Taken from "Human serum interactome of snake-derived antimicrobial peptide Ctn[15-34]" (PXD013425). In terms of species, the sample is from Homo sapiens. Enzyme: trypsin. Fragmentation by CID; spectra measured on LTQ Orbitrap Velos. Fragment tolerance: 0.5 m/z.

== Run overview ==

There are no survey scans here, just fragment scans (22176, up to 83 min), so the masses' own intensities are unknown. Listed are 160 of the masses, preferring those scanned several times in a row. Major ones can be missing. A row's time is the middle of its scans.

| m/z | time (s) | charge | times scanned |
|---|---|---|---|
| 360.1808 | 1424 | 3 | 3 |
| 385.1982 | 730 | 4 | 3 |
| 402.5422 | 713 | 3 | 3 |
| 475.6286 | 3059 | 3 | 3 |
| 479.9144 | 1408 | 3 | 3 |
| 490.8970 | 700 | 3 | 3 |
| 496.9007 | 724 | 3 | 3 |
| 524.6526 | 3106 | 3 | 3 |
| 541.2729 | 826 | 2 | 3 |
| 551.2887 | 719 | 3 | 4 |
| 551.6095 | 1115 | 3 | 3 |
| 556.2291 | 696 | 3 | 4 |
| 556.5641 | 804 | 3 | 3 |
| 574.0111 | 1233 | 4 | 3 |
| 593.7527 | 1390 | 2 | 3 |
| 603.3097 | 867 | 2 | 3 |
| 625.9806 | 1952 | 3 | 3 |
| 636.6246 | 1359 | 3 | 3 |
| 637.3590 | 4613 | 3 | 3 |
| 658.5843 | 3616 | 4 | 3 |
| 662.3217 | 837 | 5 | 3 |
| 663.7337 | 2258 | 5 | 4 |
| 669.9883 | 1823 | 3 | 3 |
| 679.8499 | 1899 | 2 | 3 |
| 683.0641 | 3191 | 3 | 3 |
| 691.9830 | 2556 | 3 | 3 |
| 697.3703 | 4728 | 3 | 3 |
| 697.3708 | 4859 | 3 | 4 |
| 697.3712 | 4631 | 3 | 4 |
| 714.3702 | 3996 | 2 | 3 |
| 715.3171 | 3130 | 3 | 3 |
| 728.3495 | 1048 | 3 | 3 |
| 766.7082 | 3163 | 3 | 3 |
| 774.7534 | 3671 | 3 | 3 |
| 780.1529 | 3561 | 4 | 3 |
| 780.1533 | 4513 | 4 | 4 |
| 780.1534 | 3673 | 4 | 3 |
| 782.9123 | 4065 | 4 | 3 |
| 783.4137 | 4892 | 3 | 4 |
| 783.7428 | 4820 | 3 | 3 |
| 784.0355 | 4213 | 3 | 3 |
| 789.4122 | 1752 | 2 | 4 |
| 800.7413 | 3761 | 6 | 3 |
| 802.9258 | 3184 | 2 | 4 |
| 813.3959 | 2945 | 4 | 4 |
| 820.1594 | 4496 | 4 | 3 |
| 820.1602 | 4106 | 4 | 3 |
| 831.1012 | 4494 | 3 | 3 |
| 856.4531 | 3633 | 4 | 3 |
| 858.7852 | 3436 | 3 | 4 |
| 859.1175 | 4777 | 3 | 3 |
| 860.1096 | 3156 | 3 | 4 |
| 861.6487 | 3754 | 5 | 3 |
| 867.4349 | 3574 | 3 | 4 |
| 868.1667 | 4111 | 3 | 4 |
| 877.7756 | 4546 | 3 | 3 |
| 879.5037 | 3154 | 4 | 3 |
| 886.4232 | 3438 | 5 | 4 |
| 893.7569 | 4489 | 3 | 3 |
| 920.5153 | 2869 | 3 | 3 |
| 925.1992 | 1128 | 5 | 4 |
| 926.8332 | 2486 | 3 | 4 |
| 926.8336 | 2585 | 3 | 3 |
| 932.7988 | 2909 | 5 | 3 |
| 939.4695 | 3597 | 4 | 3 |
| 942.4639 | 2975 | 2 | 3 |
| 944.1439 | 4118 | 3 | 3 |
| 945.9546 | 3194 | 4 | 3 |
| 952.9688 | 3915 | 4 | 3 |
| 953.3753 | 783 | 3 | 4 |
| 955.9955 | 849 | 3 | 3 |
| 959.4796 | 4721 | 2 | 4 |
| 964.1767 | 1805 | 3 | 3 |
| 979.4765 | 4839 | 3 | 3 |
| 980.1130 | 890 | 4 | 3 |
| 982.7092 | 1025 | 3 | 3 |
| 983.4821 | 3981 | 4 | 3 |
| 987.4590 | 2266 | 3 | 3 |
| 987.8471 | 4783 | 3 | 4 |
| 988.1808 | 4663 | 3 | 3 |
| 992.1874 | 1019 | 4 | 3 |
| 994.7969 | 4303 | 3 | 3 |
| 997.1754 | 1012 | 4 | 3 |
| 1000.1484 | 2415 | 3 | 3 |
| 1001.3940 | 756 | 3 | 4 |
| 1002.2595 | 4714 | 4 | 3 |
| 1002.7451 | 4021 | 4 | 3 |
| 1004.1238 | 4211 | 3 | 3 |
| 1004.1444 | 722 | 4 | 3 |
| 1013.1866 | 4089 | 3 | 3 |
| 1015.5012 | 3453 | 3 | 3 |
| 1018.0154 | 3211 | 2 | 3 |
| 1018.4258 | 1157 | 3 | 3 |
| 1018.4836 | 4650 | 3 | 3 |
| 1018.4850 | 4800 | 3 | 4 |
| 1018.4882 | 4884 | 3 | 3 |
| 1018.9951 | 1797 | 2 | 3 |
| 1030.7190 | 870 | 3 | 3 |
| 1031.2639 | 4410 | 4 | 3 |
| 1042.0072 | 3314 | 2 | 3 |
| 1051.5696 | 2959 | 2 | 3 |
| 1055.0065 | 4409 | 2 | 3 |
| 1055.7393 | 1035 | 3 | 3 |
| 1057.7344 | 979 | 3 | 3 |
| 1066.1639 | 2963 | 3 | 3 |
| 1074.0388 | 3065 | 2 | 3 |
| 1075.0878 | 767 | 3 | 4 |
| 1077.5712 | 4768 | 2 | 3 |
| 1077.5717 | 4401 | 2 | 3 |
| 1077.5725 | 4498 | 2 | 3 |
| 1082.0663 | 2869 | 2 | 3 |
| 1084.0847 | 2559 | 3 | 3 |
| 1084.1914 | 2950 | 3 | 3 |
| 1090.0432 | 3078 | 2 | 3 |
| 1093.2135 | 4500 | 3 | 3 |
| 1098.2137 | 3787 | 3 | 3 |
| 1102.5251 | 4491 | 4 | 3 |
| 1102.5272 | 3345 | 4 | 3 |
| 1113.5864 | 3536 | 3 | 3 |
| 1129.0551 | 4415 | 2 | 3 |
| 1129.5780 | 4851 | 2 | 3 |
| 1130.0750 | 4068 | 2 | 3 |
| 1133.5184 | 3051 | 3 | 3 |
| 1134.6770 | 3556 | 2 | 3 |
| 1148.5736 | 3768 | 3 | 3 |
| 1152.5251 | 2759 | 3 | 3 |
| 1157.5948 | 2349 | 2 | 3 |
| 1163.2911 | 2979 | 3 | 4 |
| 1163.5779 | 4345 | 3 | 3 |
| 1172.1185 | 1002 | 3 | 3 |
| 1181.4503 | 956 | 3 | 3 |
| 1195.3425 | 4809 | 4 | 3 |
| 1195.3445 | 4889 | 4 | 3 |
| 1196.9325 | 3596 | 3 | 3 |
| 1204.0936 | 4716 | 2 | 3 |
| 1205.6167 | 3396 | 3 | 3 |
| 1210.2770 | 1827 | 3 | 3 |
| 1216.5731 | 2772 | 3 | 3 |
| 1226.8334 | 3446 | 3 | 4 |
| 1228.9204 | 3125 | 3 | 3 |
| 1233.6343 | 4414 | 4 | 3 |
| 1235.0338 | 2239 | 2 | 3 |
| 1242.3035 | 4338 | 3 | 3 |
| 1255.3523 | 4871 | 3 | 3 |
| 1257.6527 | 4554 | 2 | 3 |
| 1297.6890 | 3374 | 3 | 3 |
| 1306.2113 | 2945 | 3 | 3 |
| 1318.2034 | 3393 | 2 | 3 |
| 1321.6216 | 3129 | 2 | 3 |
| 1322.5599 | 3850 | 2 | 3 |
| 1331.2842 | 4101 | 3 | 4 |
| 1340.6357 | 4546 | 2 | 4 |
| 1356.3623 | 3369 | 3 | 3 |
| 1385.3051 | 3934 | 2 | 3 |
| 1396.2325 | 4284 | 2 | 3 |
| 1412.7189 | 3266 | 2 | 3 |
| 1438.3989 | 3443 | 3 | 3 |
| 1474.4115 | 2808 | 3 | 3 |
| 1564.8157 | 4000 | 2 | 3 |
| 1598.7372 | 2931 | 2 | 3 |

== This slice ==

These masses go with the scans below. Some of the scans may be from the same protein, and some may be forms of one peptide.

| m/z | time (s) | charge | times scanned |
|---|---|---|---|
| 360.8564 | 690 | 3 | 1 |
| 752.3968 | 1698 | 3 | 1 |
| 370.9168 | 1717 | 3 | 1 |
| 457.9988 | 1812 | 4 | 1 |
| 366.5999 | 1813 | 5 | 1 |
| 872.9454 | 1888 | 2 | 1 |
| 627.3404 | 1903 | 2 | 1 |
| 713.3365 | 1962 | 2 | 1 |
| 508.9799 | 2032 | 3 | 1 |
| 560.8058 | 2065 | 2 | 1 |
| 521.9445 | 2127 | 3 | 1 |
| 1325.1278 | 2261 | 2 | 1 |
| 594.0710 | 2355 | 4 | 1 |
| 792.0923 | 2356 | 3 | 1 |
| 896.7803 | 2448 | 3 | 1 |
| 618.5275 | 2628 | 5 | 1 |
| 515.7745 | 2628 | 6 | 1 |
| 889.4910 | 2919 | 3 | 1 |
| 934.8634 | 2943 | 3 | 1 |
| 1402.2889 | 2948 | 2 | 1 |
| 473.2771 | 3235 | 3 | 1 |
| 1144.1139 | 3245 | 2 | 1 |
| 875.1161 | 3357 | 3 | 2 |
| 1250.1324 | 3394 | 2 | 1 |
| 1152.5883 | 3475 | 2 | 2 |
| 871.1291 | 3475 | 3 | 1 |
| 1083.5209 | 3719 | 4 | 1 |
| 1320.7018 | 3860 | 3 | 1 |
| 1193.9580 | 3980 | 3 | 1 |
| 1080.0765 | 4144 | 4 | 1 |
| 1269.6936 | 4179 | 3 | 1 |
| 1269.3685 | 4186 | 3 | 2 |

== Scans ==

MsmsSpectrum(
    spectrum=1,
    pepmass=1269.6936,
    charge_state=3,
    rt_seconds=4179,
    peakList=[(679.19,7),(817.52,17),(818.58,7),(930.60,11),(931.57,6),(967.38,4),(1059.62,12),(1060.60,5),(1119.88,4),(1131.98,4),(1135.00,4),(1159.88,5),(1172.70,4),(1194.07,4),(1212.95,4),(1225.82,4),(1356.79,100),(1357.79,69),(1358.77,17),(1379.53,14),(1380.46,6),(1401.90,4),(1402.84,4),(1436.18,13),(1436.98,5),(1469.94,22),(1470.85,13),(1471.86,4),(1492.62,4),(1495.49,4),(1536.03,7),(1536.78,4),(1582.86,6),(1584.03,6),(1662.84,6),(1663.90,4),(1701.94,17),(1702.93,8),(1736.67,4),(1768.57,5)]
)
Best candidate: not identified

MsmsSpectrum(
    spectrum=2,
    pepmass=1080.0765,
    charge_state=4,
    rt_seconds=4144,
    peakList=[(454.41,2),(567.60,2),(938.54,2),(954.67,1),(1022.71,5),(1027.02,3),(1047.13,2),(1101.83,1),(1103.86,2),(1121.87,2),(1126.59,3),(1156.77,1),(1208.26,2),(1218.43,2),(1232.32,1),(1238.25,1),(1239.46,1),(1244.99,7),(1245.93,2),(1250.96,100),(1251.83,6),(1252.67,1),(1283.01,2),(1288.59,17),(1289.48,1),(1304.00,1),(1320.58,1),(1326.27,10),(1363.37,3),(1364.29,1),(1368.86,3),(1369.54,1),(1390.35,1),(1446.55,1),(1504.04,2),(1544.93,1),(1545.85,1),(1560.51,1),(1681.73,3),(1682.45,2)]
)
Best candidate: IVQILPWEQNEQVKN(deam)FVASHIANILNSEELDIQDLKK - less likely, 15% / IVQILPWEQN(deam)EQVKNFVASHIANILNSEELDIQDLKK - less likely, 15% / IVQILPWEQNEQVKNFVASHIANILN(deam)SEELDIQDLKK - less likely, 15% / IVQILPWEQNEQVKNFVASHIAN(deam)ILNSEELDIQDLKK - less likely, 10%
Same sequence; the site is what is uncertain.
Identified fragments under the best match:
1027.02	y27-H2O^3
1126.59	y20^2
1250.96	y32^3
1288.59	y33^3
1326.27	y34^3

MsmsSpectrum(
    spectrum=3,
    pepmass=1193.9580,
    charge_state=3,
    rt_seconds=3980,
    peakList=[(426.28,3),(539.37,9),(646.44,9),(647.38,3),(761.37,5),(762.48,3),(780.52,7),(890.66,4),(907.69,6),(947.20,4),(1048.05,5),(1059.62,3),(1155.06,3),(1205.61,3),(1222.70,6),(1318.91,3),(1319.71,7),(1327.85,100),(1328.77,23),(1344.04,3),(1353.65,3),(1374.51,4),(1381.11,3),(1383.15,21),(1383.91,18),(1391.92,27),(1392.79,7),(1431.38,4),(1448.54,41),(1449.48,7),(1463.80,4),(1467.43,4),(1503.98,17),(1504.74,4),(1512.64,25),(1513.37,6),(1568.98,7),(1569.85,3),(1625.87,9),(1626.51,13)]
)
Best candidate: QTVNLQLQ(deam)PYSLVTTLNSDLKYNALDLTNNGK - less likely, 20% / Q(deam)TVNLQLQPYSLVTTLNSDLKYNALDLTNNGK - less likely, 20% / QTVNLQ(deam)LQPYSLVTTLNSDLKYNALDLTNNGK - less likely, 15% / QTVN(deam)LQLQPYSLVTTLNSDLKYNALDLTNNGK - less likely, 10%
Same sequence; the site is what is uncertain.
Identified fragments under the best match:
426.28	b4-NH3
539.37	b5-NH3
646.44	y6
647.38	y6 M+1
761.37	y7
780.52	b7-NH3
890.66	y16^2
947.20	y17^2
1048.05	y19^2
1059.62	y10
1205.61	y11-NH3
1222.70	y11
1327.85	y24^2
1353.65	b24^2
1383.15	y25-H2O^2
1391.92	y25^2
1448.54	y26^2
1463.80	y13
1503.98	y27-H2O^2
1512.64	y27^2
1568.98	b14-H2O
1626.51	y29^2

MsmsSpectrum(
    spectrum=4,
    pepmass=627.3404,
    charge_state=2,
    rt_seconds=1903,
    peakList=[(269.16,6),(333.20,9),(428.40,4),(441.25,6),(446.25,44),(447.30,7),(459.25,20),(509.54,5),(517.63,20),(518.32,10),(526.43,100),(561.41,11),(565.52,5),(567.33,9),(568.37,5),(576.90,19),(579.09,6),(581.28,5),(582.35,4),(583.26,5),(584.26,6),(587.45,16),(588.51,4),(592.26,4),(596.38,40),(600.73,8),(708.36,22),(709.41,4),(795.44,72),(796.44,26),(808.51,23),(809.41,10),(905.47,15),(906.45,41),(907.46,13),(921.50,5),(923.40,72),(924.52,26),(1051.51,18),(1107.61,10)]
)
Best candidate: TTKQSFDLSVK - almost certain, 99%
Identified fragments:
333.20	y3
428.40	y4-H2O
441.25	b4-H2O
446.25	y4
447.30	y4 M+1
459.25	b4
518.32	a5
526.43	y9^2
561.41	y5
576.90	y10^2
708.36	y6
709.41	y6 M+1
795.44	y7
796.44	y7 M+1
808.51	b7
809.41	b7 M+1
905.47	y8-H2O
906.45	y8-NH3
907.46	y8-NH3 M+1
921.50	b8
923.40	y8
924.52	y8 M+1
1051.51	y9
1107.61	b10

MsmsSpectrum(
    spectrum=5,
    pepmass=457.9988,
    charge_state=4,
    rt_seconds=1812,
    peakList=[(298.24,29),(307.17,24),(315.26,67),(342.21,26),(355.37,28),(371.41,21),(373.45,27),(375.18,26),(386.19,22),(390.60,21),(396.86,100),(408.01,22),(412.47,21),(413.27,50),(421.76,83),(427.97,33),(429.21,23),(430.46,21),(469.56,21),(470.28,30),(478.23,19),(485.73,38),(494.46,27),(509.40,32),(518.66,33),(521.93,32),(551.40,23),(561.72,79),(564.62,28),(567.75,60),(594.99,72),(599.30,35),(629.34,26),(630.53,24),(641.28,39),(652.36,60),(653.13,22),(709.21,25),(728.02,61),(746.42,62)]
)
Best candidate: HKFLDSNIKFSHVEK - almost certain, 99%
Identified fragments:
375.18	y3
413.27	b3
421.76	b7^2
478.23	b8^2
494.46	y8^2
551.40	y9^2
561.72	b14^3
594.99	y10^2
599.30	y5
641.28	b5
652.36	y11^2
709.21	y12^2
728.02	b12^2
746.42	y6

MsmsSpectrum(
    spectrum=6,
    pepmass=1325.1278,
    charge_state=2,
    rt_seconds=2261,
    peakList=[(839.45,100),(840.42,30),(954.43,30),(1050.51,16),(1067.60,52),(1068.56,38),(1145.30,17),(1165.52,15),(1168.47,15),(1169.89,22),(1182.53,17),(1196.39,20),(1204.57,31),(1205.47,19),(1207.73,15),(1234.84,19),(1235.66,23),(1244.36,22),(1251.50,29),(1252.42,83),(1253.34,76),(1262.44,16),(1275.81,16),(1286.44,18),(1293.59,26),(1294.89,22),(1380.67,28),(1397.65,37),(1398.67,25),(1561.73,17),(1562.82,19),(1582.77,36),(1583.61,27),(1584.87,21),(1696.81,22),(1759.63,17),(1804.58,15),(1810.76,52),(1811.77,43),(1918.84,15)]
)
Best candidate: LKTQFNNNEYSQDLDAYNTKDK - highly likely, 90%
Identified fragments:
839.45	y7
840.42	y7 M+1
954.43	y8
1050.51	y9-NH3
1067.60	y9
1068.56	y9 M+1
1165.52	y10-NH3
1182.53	y10
1204.57	y20^2
1235.66	b10-NH3
1252.42	b10
1253.34	b10 M+1
1293.59	y11-NH3
1380.67	y12-NH3
1397.65	y12
1398.67	y12 M+1
1582.77	b13
1583.61	b13 M+1
1810.76	b15
1811.77	b15 M+1

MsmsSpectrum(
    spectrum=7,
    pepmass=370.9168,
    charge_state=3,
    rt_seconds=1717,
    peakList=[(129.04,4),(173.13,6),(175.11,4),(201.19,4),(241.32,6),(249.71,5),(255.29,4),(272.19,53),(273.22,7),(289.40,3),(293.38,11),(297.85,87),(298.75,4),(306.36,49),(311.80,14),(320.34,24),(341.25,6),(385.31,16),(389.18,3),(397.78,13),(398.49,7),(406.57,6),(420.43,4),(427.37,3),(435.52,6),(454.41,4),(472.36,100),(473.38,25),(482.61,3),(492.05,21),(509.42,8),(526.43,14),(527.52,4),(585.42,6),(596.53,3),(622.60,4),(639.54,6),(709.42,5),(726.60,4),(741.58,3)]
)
Best candidate: KIKGVISIPR - almost certain, 99%
Identified fragments:
175.11	y1
272.19	y2
293.38	y5^2
320.34	b6^2
385.31	y3
420.43	b8^2
427.37	b4
435.52	y8^2
454.41	y4-H2O
472.36	y4
473.38	y4 M+1
492.05	y9^2
509.42	b5-NH3
526.43	b5
527.52	b5 M+1
585.42	y5
639.54	b6
726.60	b7
741.58	y7

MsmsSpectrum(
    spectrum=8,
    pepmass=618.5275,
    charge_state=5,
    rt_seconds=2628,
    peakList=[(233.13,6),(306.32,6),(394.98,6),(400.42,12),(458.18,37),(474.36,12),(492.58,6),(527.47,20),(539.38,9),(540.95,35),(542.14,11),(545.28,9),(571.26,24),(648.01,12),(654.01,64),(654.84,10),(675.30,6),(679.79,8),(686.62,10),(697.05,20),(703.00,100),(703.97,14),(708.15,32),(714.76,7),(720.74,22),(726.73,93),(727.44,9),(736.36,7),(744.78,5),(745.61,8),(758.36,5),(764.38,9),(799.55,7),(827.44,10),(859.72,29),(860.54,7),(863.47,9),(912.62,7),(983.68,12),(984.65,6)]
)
Best candidate: FLLKAEPLAFTFSHDYKGSTSHHLVSR - highly likely, 90%
Identified fragments:
233.13	a2
306.32	y5^2
400.42	b7^2
474.36	y4
492.58	b9^2
540.95	y10^2
545.28	a5
571.26	y15^3
654.01	y17^3
686.62	y12^2
703.00	y18^3
726.73	y19^3
764.38	y20^3
799.55	b7
859.72	b15^2
863.47	y23^3
912.62	b8
983.68	b9
984.65	b9 M+1

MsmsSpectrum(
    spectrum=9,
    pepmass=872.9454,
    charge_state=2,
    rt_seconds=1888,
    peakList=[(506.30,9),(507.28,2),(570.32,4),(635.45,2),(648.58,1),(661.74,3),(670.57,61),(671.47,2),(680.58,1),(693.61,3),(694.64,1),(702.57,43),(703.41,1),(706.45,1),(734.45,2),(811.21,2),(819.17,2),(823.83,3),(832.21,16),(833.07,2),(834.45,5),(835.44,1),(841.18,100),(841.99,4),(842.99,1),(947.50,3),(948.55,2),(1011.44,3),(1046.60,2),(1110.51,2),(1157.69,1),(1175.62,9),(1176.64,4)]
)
Best candidate: LLDHRVPQTDM(ox)TFR - highly likely, 90%
Identified fragments:
506.30	y8^2
570.32	y4
702.57	y11^2
1011.44	y8
1175.62	b10
1176.64	b10 M+1

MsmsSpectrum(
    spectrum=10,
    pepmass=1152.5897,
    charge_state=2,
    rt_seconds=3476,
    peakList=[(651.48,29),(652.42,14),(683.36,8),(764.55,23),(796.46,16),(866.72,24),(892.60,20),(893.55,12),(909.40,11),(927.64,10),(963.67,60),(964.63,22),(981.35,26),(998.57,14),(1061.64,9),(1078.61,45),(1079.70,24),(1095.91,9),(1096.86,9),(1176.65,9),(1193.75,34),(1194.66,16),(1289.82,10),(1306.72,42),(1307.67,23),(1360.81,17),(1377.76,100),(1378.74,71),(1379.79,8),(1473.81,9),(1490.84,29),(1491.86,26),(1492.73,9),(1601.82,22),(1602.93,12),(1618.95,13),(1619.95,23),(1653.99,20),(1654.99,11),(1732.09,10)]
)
Best candidate: ITENDIQIALDDAKINFNEK - almost certain, 99%
Identified fragments:
651.48	y5
652.42	y5 M+1
764.55	y6
796.46	b7-H2O
866.72	y15^2
892.60	y7
893.55	y7 M+1
927.64	b8
963.67	y8
964.63	y8 M+1
981.35	y17^2
998.57	b9
1061.64	y9-NH3
1078.61	y9
1079.70	y9 M+1
1176.65	y10-NH3
1193.75	y10
1194.66	y10 M+1
1289.82	y11-NH3
1306.72	y11
1307.67	y11 M+1
1360.81	y12-NH3
1377.76	y12
1378.74	y12 M+1
1473.81	y13-NH3
1490.84	y13
1491.86	y13 M+1
1601.82	y14-NH3
1602.93	y14-NH3 M+1
1618.95	y14
1653.99	b15
1654.99	b15 M+1
1732.09	y15

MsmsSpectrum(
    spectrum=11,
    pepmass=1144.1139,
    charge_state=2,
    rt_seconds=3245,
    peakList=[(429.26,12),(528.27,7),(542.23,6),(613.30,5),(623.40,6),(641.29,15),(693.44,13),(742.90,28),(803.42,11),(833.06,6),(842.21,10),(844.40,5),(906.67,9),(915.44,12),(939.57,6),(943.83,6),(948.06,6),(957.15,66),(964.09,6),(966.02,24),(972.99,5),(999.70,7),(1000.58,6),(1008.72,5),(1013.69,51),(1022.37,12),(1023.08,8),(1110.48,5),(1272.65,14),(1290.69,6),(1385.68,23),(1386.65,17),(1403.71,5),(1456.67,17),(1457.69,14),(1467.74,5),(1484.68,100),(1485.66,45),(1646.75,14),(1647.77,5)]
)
Best candidate: SVGFHLPSREFQVPTFTIPK - highly likely, 90%
Identified fragments:
528.27	b5
613.30	a6
623.40	b6-H2O
641.29	b6
693.44	b12^2
742.90	b13^2
803.42	y7
842.21	b15^2
915.44	b16^2
957.15	b17-H2O^2
966.02	b17^2
1013.69	y17-H2O^2 or b18-H2O^2
1022.37	y17^2 or b18^2
1110.48	b10
1385.68	b12
1386.65	b12 M+1
1456.67	a13
1467.74	b13-NH3
1484.68	b13
1485.66	b13 M+1
1646.75	y14
1647.77	y14 M+1

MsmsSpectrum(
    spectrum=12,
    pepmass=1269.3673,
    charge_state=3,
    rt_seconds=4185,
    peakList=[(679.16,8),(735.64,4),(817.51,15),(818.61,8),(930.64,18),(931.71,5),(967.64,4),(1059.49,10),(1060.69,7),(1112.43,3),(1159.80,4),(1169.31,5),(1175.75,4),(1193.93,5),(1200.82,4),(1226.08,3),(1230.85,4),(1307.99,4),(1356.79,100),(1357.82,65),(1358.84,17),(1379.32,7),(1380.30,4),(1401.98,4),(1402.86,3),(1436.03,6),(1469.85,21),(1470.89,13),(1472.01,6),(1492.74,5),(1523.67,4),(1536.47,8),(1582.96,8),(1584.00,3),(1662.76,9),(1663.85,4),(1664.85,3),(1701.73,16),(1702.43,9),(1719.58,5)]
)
Best candidate: AVSM(ox)PSFSILGSDVRVPSYTLILPSLELPVLHVPR - highly likely, 90%
Identified fragments:
735.64	y13^2
817.51	y7
818.61	y7 M+1
930.64	y8
931.71	y8 M+1
1059.49	y9
1169.31	b22^2
1356.79	y12
1357.82	y12 M+1
1379.32	y25^2
1436.03	y26^2
1469.85	y13
1470.89	y13 M+1
1582.96	y14
1584.00	y14 M+1
1662.76	b16
1663.85	b16 M+1
1701.73	y31^2

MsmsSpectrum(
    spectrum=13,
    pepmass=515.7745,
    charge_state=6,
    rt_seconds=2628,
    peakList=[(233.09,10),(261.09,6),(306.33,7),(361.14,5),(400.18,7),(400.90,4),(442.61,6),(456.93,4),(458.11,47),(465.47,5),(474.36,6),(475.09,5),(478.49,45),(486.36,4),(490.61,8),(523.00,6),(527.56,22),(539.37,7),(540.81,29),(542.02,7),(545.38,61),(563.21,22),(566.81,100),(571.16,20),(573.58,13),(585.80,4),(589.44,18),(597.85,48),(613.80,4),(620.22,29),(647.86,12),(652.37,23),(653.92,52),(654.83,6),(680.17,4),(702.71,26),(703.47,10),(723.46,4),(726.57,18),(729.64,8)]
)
Best candidate: FLLKAEPLAFTFSHDYKGSTSHHLVSR as its M+1 isotope - almost certain, 99%
Identified fragments:
233.09	a2
261.09	b2
306.33	y5^2
361.14	y3
456.93	b8^2
540.81	y10^2
571.16	y15^3
573.58	b15^3 or b5
620.22	y16^3
653.92	y17^3
702.71	y18^3 or b6
726.57	y19^3

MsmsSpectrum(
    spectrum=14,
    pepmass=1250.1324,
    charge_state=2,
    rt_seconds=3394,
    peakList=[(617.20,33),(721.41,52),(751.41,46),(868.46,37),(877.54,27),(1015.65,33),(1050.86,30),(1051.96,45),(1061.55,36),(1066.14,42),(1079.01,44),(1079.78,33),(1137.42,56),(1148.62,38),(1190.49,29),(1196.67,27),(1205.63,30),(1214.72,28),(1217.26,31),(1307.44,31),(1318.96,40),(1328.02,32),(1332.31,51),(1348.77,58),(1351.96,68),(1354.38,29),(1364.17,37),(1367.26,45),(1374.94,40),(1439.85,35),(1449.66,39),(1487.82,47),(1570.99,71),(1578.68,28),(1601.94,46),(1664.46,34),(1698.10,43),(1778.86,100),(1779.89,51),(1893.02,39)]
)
Best candidate: GAVDHKLSLESLTSYFSIESSTK - highly likely, 90%
Identified fragments:
721.41	b7
751.41	y7
1061.55	y9
1079.01	y19^2
1148.62	y10
1449.66	y13
1578.68	y14
1601.94	b15
1778.86	y16
1779.89	y16 M+1

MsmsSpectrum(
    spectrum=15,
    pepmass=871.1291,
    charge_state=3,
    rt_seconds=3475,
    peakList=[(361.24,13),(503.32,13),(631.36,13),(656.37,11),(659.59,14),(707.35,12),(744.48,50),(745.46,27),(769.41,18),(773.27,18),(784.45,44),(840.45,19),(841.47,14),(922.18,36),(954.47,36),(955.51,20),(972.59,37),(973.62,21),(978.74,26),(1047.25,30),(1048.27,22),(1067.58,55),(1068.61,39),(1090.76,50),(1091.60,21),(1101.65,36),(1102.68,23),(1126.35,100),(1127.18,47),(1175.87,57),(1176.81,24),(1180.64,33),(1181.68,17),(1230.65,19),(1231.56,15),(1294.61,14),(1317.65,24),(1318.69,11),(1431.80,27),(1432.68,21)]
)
Best candidate: NFVASHIANILNSEELDIQDLKK - almost certain, 99%
Identified fragments:
361.24	b3
503.32	y4
631.36	y5
656.37	b6
659.59	y11^2
707.35	y12-H2O^2
744.48	y6
745.46	y6 M+1
769.41	b7
773.27	y13^2
784.45	y21^3
840.45	b8
922.18	y16^2
954.47	b9
972.59	y8
973.62	y8 M+1
978.74	y17^2
1047.25	y18^2
1067.58	b10
1068.61	b10 M+1
1090.76	y19^2
1101.65	y9
1102.68	y9 M+1
1126.35	y20^2
1175.87	y21^2
1180.64	b11
1181.68	b11 M+1
1230.65	y10
1231.56	y10 M+1
1294.61	b12
1317.65	y11
1318.69	y11 M+1
1431.80	y12
1432.68	y12 M+1

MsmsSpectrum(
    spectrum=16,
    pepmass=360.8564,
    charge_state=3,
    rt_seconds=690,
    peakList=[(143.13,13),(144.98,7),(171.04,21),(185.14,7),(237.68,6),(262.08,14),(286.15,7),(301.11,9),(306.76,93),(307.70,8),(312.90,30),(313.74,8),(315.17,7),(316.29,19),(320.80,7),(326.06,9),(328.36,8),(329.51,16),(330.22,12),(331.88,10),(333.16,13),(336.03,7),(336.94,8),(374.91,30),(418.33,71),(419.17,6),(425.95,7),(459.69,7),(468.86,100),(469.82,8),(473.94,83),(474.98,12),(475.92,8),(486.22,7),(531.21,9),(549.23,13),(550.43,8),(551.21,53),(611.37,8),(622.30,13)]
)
Best candidate: GSTSHHLVSR - almost certain, 99%
Identified fragments:
144.98	b2
237.68	y4^2
262.08	y2
312.90	y8^3
315.17	b4-H2O
333.16	b4
374.91	y6^2
418.33	y7^2
459.69	y8-H2O^2
468.86	y8^2
473.94	y4
474.98	y4 M+1
611.37	y5

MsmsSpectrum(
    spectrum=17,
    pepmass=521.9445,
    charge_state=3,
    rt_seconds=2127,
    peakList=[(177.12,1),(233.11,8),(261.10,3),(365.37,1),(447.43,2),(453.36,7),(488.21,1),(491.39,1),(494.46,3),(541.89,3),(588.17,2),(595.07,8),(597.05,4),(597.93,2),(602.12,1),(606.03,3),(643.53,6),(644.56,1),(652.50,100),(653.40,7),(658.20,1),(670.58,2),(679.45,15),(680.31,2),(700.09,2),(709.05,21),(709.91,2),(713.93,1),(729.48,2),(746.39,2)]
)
Against scan 5, the neutral mass is about 265.15 Da lighter. Recurring here: that scan's y6, y10^2, y11^2 and y12^2.
Best candidate: FLDSNIKFSHVEK - almost certain, 99%
Identified fragments:
233.11	a2
261.10	b2
595.07	y10^2
643.53	y11-H2O^2
652.50	y11^2
709.05	y12^2
746.39	y6

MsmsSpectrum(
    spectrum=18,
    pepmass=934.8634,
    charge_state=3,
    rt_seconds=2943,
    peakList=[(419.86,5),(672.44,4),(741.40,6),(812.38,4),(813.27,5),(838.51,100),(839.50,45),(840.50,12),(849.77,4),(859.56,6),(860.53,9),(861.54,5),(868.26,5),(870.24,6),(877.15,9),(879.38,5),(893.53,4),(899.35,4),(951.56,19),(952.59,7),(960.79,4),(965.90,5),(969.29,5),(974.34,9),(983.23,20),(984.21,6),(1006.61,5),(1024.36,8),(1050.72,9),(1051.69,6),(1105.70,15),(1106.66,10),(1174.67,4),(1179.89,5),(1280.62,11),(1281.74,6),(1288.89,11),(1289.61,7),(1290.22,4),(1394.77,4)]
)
Best candidate: LLSGGNTLHLVSTTKTEVIPPLIENR - highly likely, 90%
Identified fragments:
419.86	y7^2
741.40	y6
812.38	b16^2
838.51	y7
839.50	y7 M+1
849.77	y15^2
877.15	b17^2 or b25^3
893.53	b9
951.56	y8
952.59	y8 M+1
974.34	b19-H2O^2
983.23	b19^2
1006.61	b10
1024.36	y18^2
1050.72	y9
1051.69	y9 M+1
1105.70	b11
1106.66	b11 M+1
1174.67	b12-H2O
1280.62	y11
1281.74	y11 M+1
1288.89	y24^2
1394.77	b14

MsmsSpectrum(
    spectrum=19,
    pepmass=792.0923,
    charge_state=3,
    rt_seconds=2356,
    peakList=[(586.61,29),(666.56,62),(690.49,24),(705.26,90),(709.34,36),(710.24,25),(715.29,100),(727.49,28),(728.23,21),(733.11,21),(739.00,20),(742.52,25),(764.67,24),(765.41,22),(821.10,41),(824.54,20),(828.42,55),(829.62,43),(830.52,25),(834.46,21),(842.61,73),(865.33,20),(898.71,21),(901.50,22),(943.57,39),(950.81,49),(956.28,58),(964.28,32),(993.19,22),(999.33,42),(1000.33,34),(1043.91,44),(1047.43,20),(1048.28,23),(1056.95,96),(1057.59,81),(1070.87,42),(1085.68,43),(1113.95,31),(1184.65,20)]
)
Best candidate: FLDSNIKFSHVEKLGNNPVSK as its M+1 isotope - almost certain, 99%
Identified fragments:
690.49	b6
705.26	y13^2 or y19^3
709.34	b12^2
715.29	y7
828.42	y8
842.61	y15^2
956.28	y17^2 or y9
999.33	y18^2
1056.95	y19^2
1070.87	b19^2
1085.68	y10
1113.95	b20^2 or y20^2
1184.65	y11

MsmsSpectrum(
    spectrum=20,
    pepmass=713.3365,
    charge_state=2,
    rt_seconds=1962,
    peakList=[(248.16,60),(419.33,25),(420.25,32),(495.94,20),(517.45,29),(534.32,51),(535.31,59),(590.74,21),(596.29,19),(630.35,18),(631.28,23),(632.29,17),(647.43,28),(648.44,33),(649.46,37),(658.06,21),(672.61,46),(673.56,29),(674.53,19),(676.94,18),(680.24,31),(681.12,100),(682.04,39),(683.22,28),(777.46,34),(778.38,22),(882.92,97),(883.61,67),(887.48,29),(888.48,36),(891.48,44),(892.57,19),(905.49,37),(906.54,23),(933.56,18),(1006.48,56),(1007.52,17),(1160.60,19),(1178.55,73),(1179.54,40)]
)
Best candidate: MNFKQELN(deam)GN(deam)TK - almost certain, 98%
Identified fragments:
248.16	y2
420.25	y4
517.45	y9^2
535.31	y5
590.74	y10^2
630.35	y6-H2O
631.28	b5-H2O or y6-NH3
648.44	y6
649.46	b5
777.46	y7
887.48	y8-H2O
891.48	b7
892.57	b7 M+1
905.49	y8
906.54	y8 M+1
1006.48	b8
1007.52	b8 M+1
1160.60	b10-H2O
1178.55	b10
1179.54	b10 M+1

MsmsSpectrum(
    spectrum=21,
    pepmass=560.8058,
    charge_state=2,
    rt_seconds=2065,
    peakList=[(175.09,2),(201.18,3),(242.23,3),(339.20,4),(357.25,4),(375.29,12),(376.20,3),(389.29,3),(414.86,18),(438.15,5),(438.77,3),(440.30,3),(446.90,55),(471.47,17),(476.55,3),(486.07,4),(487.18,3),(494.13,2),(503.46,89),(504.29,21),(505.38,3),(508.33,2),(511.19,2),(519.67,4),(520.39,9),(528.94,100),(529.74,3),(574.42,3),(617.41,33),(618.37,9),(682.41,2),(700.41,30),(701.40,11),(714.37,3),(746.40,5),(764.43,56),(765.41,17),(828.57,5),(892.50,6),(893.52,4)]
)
Best candidate: DLKM(ox)LETVR - almost certain, 99%
Identified fragments:
175.09	y1
201.18	a2
339.20	b3-H2O
375.29	y3
376.20	y3 M+1
446.90	y7^2
503.46	y8^2
504.29	y4 or b4
617.41	y5
618.37	y5 M+1
764.43	y6
765.41	y6 M+1
892.50	y7
893.52	y7 M+1

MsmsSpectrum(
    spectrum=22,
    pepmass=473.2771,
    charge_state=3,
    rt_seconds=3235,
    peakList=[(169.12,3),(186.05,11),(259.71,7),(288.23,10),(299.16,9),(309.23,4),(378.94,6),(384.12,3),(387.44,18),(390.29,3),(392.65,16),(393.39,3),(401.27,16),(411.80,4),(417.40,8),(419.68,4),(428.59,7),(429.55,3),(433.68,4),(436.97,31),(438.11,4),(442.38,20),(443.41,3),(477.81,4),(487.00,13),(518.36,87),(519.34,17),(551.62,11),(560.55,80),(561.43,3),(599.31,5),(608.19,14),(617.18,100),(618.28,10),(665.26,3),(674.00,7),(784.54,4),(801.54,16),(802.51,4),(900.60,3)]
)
Best candidate: ANLFNKLVTELR - almost certain, 99%
Identified fragments:
169.12	b2-NH3
186.05	b2
259.71	y4^2
288.23	y2
299.16	b3
309.23	y5^2
392.65	b7-H2O^2 or b7-NH3^2
401.27	b7^2
411.80	y10^3
417.40	y3
477.81	y8-H2O^2
487.00	y8^2
518.36	y4
519.34	y4 M+1
551.62	y9-H2O^2
560.55	y9^2
599.31	y5-H2O
608.19	y10-H2O^2
617.18	y10^2 or y5
674.00	y11^2
784.54	b7-NH3
801.54	b7
802.51	b7 M+1
900.60	b8

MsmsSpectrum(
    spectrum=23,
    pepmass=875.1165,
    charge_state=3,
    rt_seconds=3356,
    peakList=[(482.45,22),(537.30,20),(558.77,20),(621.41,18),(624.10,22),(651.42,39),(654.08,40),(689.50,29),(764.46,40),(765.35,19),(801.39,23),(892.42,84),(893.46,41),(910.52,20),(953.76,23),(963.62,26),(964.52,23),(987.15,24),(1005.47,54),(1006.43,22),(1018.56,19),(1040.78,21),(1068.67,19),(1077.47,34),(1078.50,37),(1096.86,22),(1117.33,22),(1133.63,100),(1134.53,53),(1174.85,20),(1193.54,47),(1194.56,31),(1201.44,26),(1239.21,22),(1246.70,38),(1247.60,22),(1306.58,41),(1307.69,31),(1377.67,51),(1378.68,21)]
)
Against scan 10, the neutral mass is about 319.16 Da heavier. The peaks in common include scan 10's y5, y6, y8, y9, y10, y11 and y12. Moved by the same mass: that scan's b8 to 1246.70 (b10 here).
Best candidate: YRITENDIQIALDDAKINFNEK - almost certain, 99%
Identified fragments:
482.45	y8^2
537.30	y4
624.10	b10^2
651.42	y5
654.08	y11^2
689.50	y12^2
764.46	y6
765.35	y6 M+1
892.42	y7 or b7
963.62	y8
987.15	b17^2
1005.47	b8
1006.43	b8 M+1
1078.50	y9
1133.63	b9
1134.53	b9 M+1
1174.85	b20^2
1193.54	y10
1194.56	y10 M+1
1239.21	b21^2
1246.70	b10
1247.60	b10 M+1
1306.58	y11
1307.69	y11 M+1
1377.67	y12
1378.68	y12 M+1

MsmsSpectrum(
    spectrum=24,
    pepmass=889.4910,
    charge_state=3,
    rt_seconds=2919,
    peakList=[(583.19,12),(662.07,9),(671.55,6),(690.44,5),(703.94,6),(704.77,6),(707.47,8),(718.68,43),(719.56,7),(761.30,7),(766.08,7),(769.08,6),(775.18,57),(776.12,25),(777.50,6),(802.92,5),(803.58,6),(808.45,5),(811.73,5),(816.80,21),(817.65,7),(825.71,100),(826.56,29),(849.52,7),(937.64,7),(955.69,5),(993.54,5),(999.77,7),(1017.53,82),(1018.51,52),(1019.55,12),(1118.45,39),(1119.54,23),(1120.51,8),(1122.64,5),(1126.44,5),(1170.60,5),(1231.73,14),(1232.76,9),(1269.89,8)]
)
Best candidate: KSISAALEHKVSALLTPAEQTGTWK - highly likely, 90%
Identified fragments:
583.19	b11^2 or b17^3
662.07	b13^2
671.55	b7
718.68	b14^2
766.08	b15-H2O^2
775.18	b15^2
816.80	b16-H2O^2
825.71	b16^2
849.52	y7
937.64	b9
1017.53	y9
1018.51	y9 M+1
1118.45	y10
1119.54	y10 M+1
1126.44	y21^2
1231.73	y11
1232.76	y11 M+1
1269.89	y24^2

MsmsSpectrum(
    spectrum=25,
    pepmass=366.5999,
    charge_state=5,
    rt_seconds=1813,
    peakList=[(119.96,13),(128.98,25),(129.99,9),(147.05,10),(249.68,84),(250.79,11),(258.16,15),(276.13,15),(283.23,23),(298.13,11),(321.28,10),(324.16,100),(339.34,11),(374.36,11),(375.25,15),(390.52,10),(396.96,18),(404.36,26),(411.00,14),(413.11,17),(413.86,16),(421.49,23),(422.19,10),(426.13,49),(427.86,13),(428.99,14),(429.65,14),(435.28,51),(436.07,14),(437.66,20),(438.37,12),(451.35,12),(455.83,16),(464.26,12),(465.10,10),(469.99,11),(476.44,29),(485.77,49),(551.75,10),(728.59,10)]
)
Same neutral mass as scan 5, in a different charge state and at about the same time. Shared peaks include that scan's b3, b7^2, y3 and y9^2.
Best candidate: HKFLDSNIKFSHVEK - almost certain, 99%
Identified fragments:
119.96	Imm-F
147.05	y1
258.16	y2-H2O
276.13	y2
321.28	b5^2
375.25	y3
413.11	b3
422.19	b7^2
435.28	y11^3
437.66	y7^2
485.77	b12^3
551.75	y9^2

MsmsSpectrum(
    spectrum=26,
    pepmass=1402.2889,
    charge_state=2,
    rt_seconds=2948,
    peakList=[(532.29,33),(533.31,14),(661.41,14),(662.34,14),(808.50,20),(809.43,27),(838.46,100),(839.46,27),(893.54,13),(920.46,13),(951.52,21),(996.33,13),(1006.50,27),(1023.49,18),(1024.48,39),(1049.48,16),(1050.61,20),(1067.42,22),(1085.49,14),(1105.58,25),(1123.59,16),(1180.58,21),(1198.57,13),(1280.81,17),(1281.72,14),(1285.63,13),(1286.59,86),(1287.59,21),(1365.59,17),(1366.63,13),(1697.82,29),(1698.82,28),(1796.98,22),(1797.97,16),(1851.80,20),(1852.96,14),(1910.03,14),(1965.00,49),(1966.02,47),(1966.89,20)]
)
Best candidate: LLSGGNTLHLVSTTKTEVIPPLIENR as its M+1 isotope - highly likely, 90%
Identified fragments:
838.46	y7
839.46	y7 M+1
893.54	b9
951.52	y8
1006.50	b10
1024.48	y18^2
1050.61	y9
1105.58	b11
1280.81	y11
1281.72	y11 M+1
1697.82	y15
1698.82	y15 M+1
1796.98	y16
1797.97	y16 M+1
1910.03	y17
1965.00	b19
1966.02	b19 M+1

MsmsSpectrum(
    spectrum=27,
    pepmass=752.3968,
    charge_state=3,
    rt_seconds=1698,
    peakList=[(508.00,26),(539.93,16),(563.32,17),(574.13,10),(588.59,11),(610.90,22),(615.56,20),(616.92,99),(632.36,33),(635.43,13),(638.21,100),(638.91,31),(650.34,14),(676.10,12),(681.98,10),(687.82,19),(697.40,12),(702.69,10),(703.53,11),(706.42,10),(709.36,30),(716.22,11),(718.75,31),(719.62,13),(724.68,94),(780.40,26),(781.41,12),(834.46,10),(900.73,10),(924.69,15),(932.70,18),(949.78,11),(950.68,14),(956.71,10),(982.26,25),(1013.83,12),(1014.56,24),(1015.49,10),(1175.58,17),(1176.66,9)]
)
Best candidate: LLDHRVPQTDM(ox)TFRHVGSK as its M+2 isotope - about even, 40%
Identified fragments:
539.93	y9^2
635.43	b5
638.21	y16^3
638.91	y11-H2O^2
932.70	b15^2
956.71	y16^2
982.26	b16^2
1175.58	b10
1176.66	b10 M+1

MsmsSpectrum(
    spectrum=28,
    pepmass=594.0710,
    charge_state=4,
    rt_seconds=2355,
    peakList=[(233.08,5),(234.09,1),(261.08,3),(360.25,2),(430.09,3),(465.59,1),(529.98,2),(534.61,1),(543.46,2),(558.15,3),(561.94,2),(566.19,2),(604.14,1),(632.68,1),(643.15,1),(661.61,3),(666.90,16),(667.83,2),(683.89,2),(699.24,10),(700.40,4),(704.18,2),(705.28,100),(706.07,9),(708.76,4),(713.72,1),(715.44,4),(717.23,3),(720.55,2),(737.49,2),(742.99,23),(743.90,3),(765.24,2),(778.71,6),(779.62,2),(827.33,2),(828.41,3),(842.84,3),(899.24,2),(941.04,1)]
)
Best candidate: FLDSNIKFSHVEKLGNNPVSK - almost certain, 99%
Identified fragments:
233.08	a2
261.08	b2
430.09	y4
661.61	y12^2
666.90	y18^3
699.24	y19-H2O^3
705.28	y13^2 or y19^3
715.44	y7
742.99	y20^3 or b20^3
778.71	y14^2
828.41	y8
899.24	y16^2

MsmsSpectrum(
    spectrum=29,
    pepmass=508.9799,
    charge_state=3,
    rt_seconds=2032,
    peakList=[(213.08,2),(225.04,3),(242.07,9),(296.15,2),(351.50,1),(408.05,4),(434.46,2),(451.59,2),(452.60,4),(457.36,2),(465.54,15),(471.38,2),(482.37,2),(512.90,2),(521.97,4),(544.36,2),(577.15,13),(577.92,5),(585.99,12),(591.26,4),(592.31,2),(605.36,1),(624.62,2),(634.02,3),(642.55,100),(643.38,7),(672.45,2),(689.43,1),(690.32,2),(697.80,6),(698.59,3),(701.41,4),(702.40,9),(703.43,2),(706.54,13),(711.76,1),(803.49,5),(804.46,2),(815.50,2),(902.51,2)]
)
Best candidate: IQIQEKLQQLKR - almost certain, 99%
Identified fragments:
225.04	b2-NH3
242.07	b2
457.36	y7^2
471.38	y11^3
521.97	y8^2
577.15	y9-H2O^2 or y9-NH3^2
585.99	y9^2
642.55	y10^2
706.54	y11^2

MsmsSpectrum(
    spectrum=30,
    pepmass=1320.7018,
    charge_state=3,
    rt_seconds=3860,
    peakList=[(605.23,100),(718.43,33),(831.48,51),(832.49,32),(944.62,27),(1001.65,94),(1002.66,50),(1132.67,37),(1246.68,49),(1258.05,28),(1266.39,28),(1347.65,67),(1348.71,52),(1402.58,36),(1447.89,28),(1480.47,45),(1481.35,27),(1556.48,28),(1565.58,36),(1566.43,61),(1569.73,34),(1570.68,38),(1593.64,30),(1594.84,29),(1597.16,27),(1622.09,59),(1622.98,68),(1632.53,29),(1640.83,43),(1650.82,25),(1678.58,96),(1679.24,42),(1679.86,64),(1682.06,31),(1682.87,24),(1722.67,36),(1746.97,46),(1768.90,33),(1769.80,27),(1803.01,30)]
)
Best candidate: AGVKLEVANM(ox)QAELVAKPSVSVEFVTNMGIIIPDFAR - almost certain, 99%
Identified fragments:
605.23	y5
718.43	y6
831.48	y7
832.49	y7 M+1
944.62	y8
1001.65	y9
1002.66	y9 M+1
1132.67	y10
1246.68	y11
1258.05	b24^2
1347.65	y12
1348.71	y12 M+1
1402.58	y26^2
1480.47	b28^2
1556.48	b30-H2O^2
1565.58	b30^2
1569.73	b15
1570.68	b15 M+1
1593.64	y14
1597.16	y29^2
1622.09	b31^2
1632.53	y30^2
1640.83	b16
1678.58	b32^2
1682.06	y31^2
1722.67	y15
1768.90	b17
1769.80	b17 M+1
1803.01	y33^2

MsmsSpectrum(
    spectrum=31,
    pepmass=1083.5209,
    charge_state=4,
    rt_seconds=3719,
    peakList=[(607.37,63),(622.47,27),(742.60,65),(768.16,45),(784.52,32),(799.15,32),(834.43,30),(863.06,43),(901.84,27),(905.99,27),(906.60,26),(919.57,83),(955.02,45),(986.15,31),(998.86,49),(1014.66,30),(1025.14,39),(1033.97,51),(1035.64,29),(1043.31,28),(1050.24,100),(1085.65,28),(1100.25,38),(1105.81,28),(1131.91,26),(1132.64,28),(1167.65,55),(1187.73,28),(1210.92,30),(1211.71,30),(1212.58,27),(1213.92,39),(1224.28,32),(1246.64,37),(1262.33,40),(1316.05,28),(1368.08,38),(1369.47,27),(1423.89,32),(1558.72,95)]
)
Best candidate: VQGVEFSHRLNTDIAGLASAIDM(ox)STNYN(deam)SDSLHFSNVFR as its M+1 isotope - highly likely, 85%
Identified fragments:
622.47	y5
742.60	b13^2
799.15	b14^2
834.43	b15^2
863.06	b16^2
901.84	y15^2
906.60	y7
919.57	b17^2
955.02	b18^2
998.86	b19^2
1033.97	b20^2
1132.64	y19^2
1211.71	y21^2
1224.28	y33^3
1316.05	b25^2
1368.08	y25^2
1423.89	y12 or y26^2

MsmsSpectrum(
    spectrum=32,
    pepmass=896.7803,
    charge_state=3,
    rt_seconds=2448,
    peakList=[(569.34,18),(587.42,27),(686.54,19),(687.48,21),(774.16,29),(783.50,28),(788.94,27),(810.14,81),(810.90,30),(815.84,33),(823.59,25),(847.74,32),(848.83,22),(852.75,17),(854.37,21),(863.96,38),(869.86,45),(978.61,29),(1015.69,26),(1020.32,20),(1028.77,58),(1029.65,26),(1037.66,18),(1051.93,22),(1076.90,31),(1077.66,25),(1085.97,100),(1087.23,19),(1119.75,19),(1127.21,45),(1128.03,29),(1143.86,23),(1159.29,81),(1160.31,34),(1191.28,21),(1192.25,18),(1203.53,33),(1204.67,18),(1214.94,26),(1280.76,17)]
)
Best candidate: SGVQM(ox)NTNFFHESGLEAHVALKAGK - almost certain, 99%
Identified fragments:
569.34	y6-H2O or y11^2
587.42	y6
686.54	y7
774.16	y15^2
815.84	y22^3
823.59	y8
847.74	y16^2
1028.77	y19^2
1051.93	b19^2
1085.97	y20^2
1087.23	b20^2
1119.75	y11-NH3
1143.86	b21^2
1159.29	y21^2
1280.76	y13

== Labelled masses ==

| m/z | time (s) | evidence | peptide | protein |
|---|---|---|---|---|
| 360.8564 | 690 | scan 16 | GSTSHHLVSR | APOB |
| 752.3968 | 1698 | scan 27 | LLDHRVPQTDM(ox)TFRHVGSK as its M+2 isotope (only a guess) | APOB, if the peptide is right |
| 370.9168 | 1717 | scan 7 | KIKGVISIPR | APOB |
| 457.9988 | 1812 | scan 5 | HKFLDSNIKFSHVEK | APOB |
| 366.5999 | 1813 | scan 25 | HKFLDSNIKFSHVEK | APOB |
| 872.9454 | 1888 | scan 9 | LLDHRVPQTDM(ox)TFR | APOB |
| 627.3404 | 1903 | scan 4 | TTKQSFDLSVK | APOB |
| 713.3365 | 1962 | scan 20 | MNFKQELN(deam)GN(deam)TK | APOB |
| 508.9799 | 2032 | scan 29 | IQIQEKLQQLKR | APOB |
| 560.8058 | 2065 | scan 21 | DLKM(ox)LETVR | APOB |
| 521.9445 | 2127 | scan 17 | FLDSNIKFSHVEK | APOB |
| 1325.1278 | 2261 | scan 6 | LKTQFNNNEYSQDLDAYNTKDK | APOB |
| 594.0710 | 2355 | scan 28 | FLDSNIKFSHVEKLGNNPVSK | APOB |
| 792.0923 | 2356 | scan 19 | FLDSNIKFSHVEKLGNNPVSK as its M+1 isotope | APOB |
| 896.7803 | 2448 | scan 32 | SGVQM(ox)NTNFFHESGLEAHVALKAGK | APOB |
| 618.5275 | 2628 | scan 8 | FLLKAEPLAFTFSHDYKGSTSHHLVSR | APOB |
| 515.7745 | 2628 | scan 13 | FLLKAEPLAFTFSHDYKGSTSHHLVSR as its M+1 isotope | APOB |
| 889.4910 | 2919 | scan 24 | KSISAALEHKVSALLTPAEQTGTWK | APOB |
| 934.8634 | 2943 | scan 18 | LLSGGNTLHLVSTTKTEVIPPLIENR | APOB |
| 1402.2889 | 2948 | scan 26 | LLSGGNTLHLVSTTKTEVIPPLIENR as its M+1 isotope | APOB |
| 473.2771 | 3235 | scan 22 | ANLFNKLVTELR | APOB |
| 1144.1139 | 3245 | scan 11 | SVGFHLPSREFQVPTFTIPK | APOB |
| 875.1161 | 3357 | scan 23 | YRITENDIQIALDDAKINFNEK | APOB |
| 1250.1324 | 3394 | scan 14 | GAVDHKLSLESLTSYFSIESSTK | APOB |
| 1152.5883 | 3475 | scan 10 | ITENDIQIALDDAKINFNEK | APOB |
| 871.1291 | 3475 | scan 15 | NFVASHIANILNSEELDIQDLKK | APOB |
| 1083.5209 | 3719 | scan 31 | VQGVEFSHRLNTDIAGLASAIDM(ox)STNYN(deam)SDSLHFSNVFR as its M+1 isotope | APOB |
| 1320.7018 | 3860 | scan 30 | AGVKLEVANM(ox)QAELVAKPSVSVEFVTNMGIIIPDFAR | APOB |
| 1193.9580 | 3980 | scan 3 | QTVNLQLQ(deam)PYSLVTTLNSDLKYNALDLTNNGK (only a guess) | APOB, if the peptide is right |
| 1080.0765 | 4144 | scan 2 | IVQILPWEQNEQVKN(deam)FVASHIANILNSEELDIQDLKK (only a guess) | APOB, if the peptide is right |
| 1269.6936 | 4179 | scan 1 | unknown | - |
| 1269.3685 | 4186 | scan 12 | AVSM(ox)PSFSILGSDVRVPSYTLILPSLELPVLHVPR | APOB |

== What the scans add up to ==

- Scans 4, 5, 6, 7, 8, 9, 10, 11, 12, 13, 14, 15, 16, 17, 18, 19, 20, 21, 22, 23, 24, 25, 26, 28, 29, 30, 31 and 32: 24 peptides of Apolipoprotein B-100 (APOB, P04114). These scans cover residues 345-356, 591-613, 860-921, 935-960, 1119-1128, 1211-1224, 1309-1317, 1325-1344, 1428-1450, 1859-1897, 1931-2004, 2149-2170, 2260-2271, 3164-3174, 3277-3311, 3438-3449 and 3475-3497 of its 4563 residues. Scans 2, 3 and 27 may belong here too.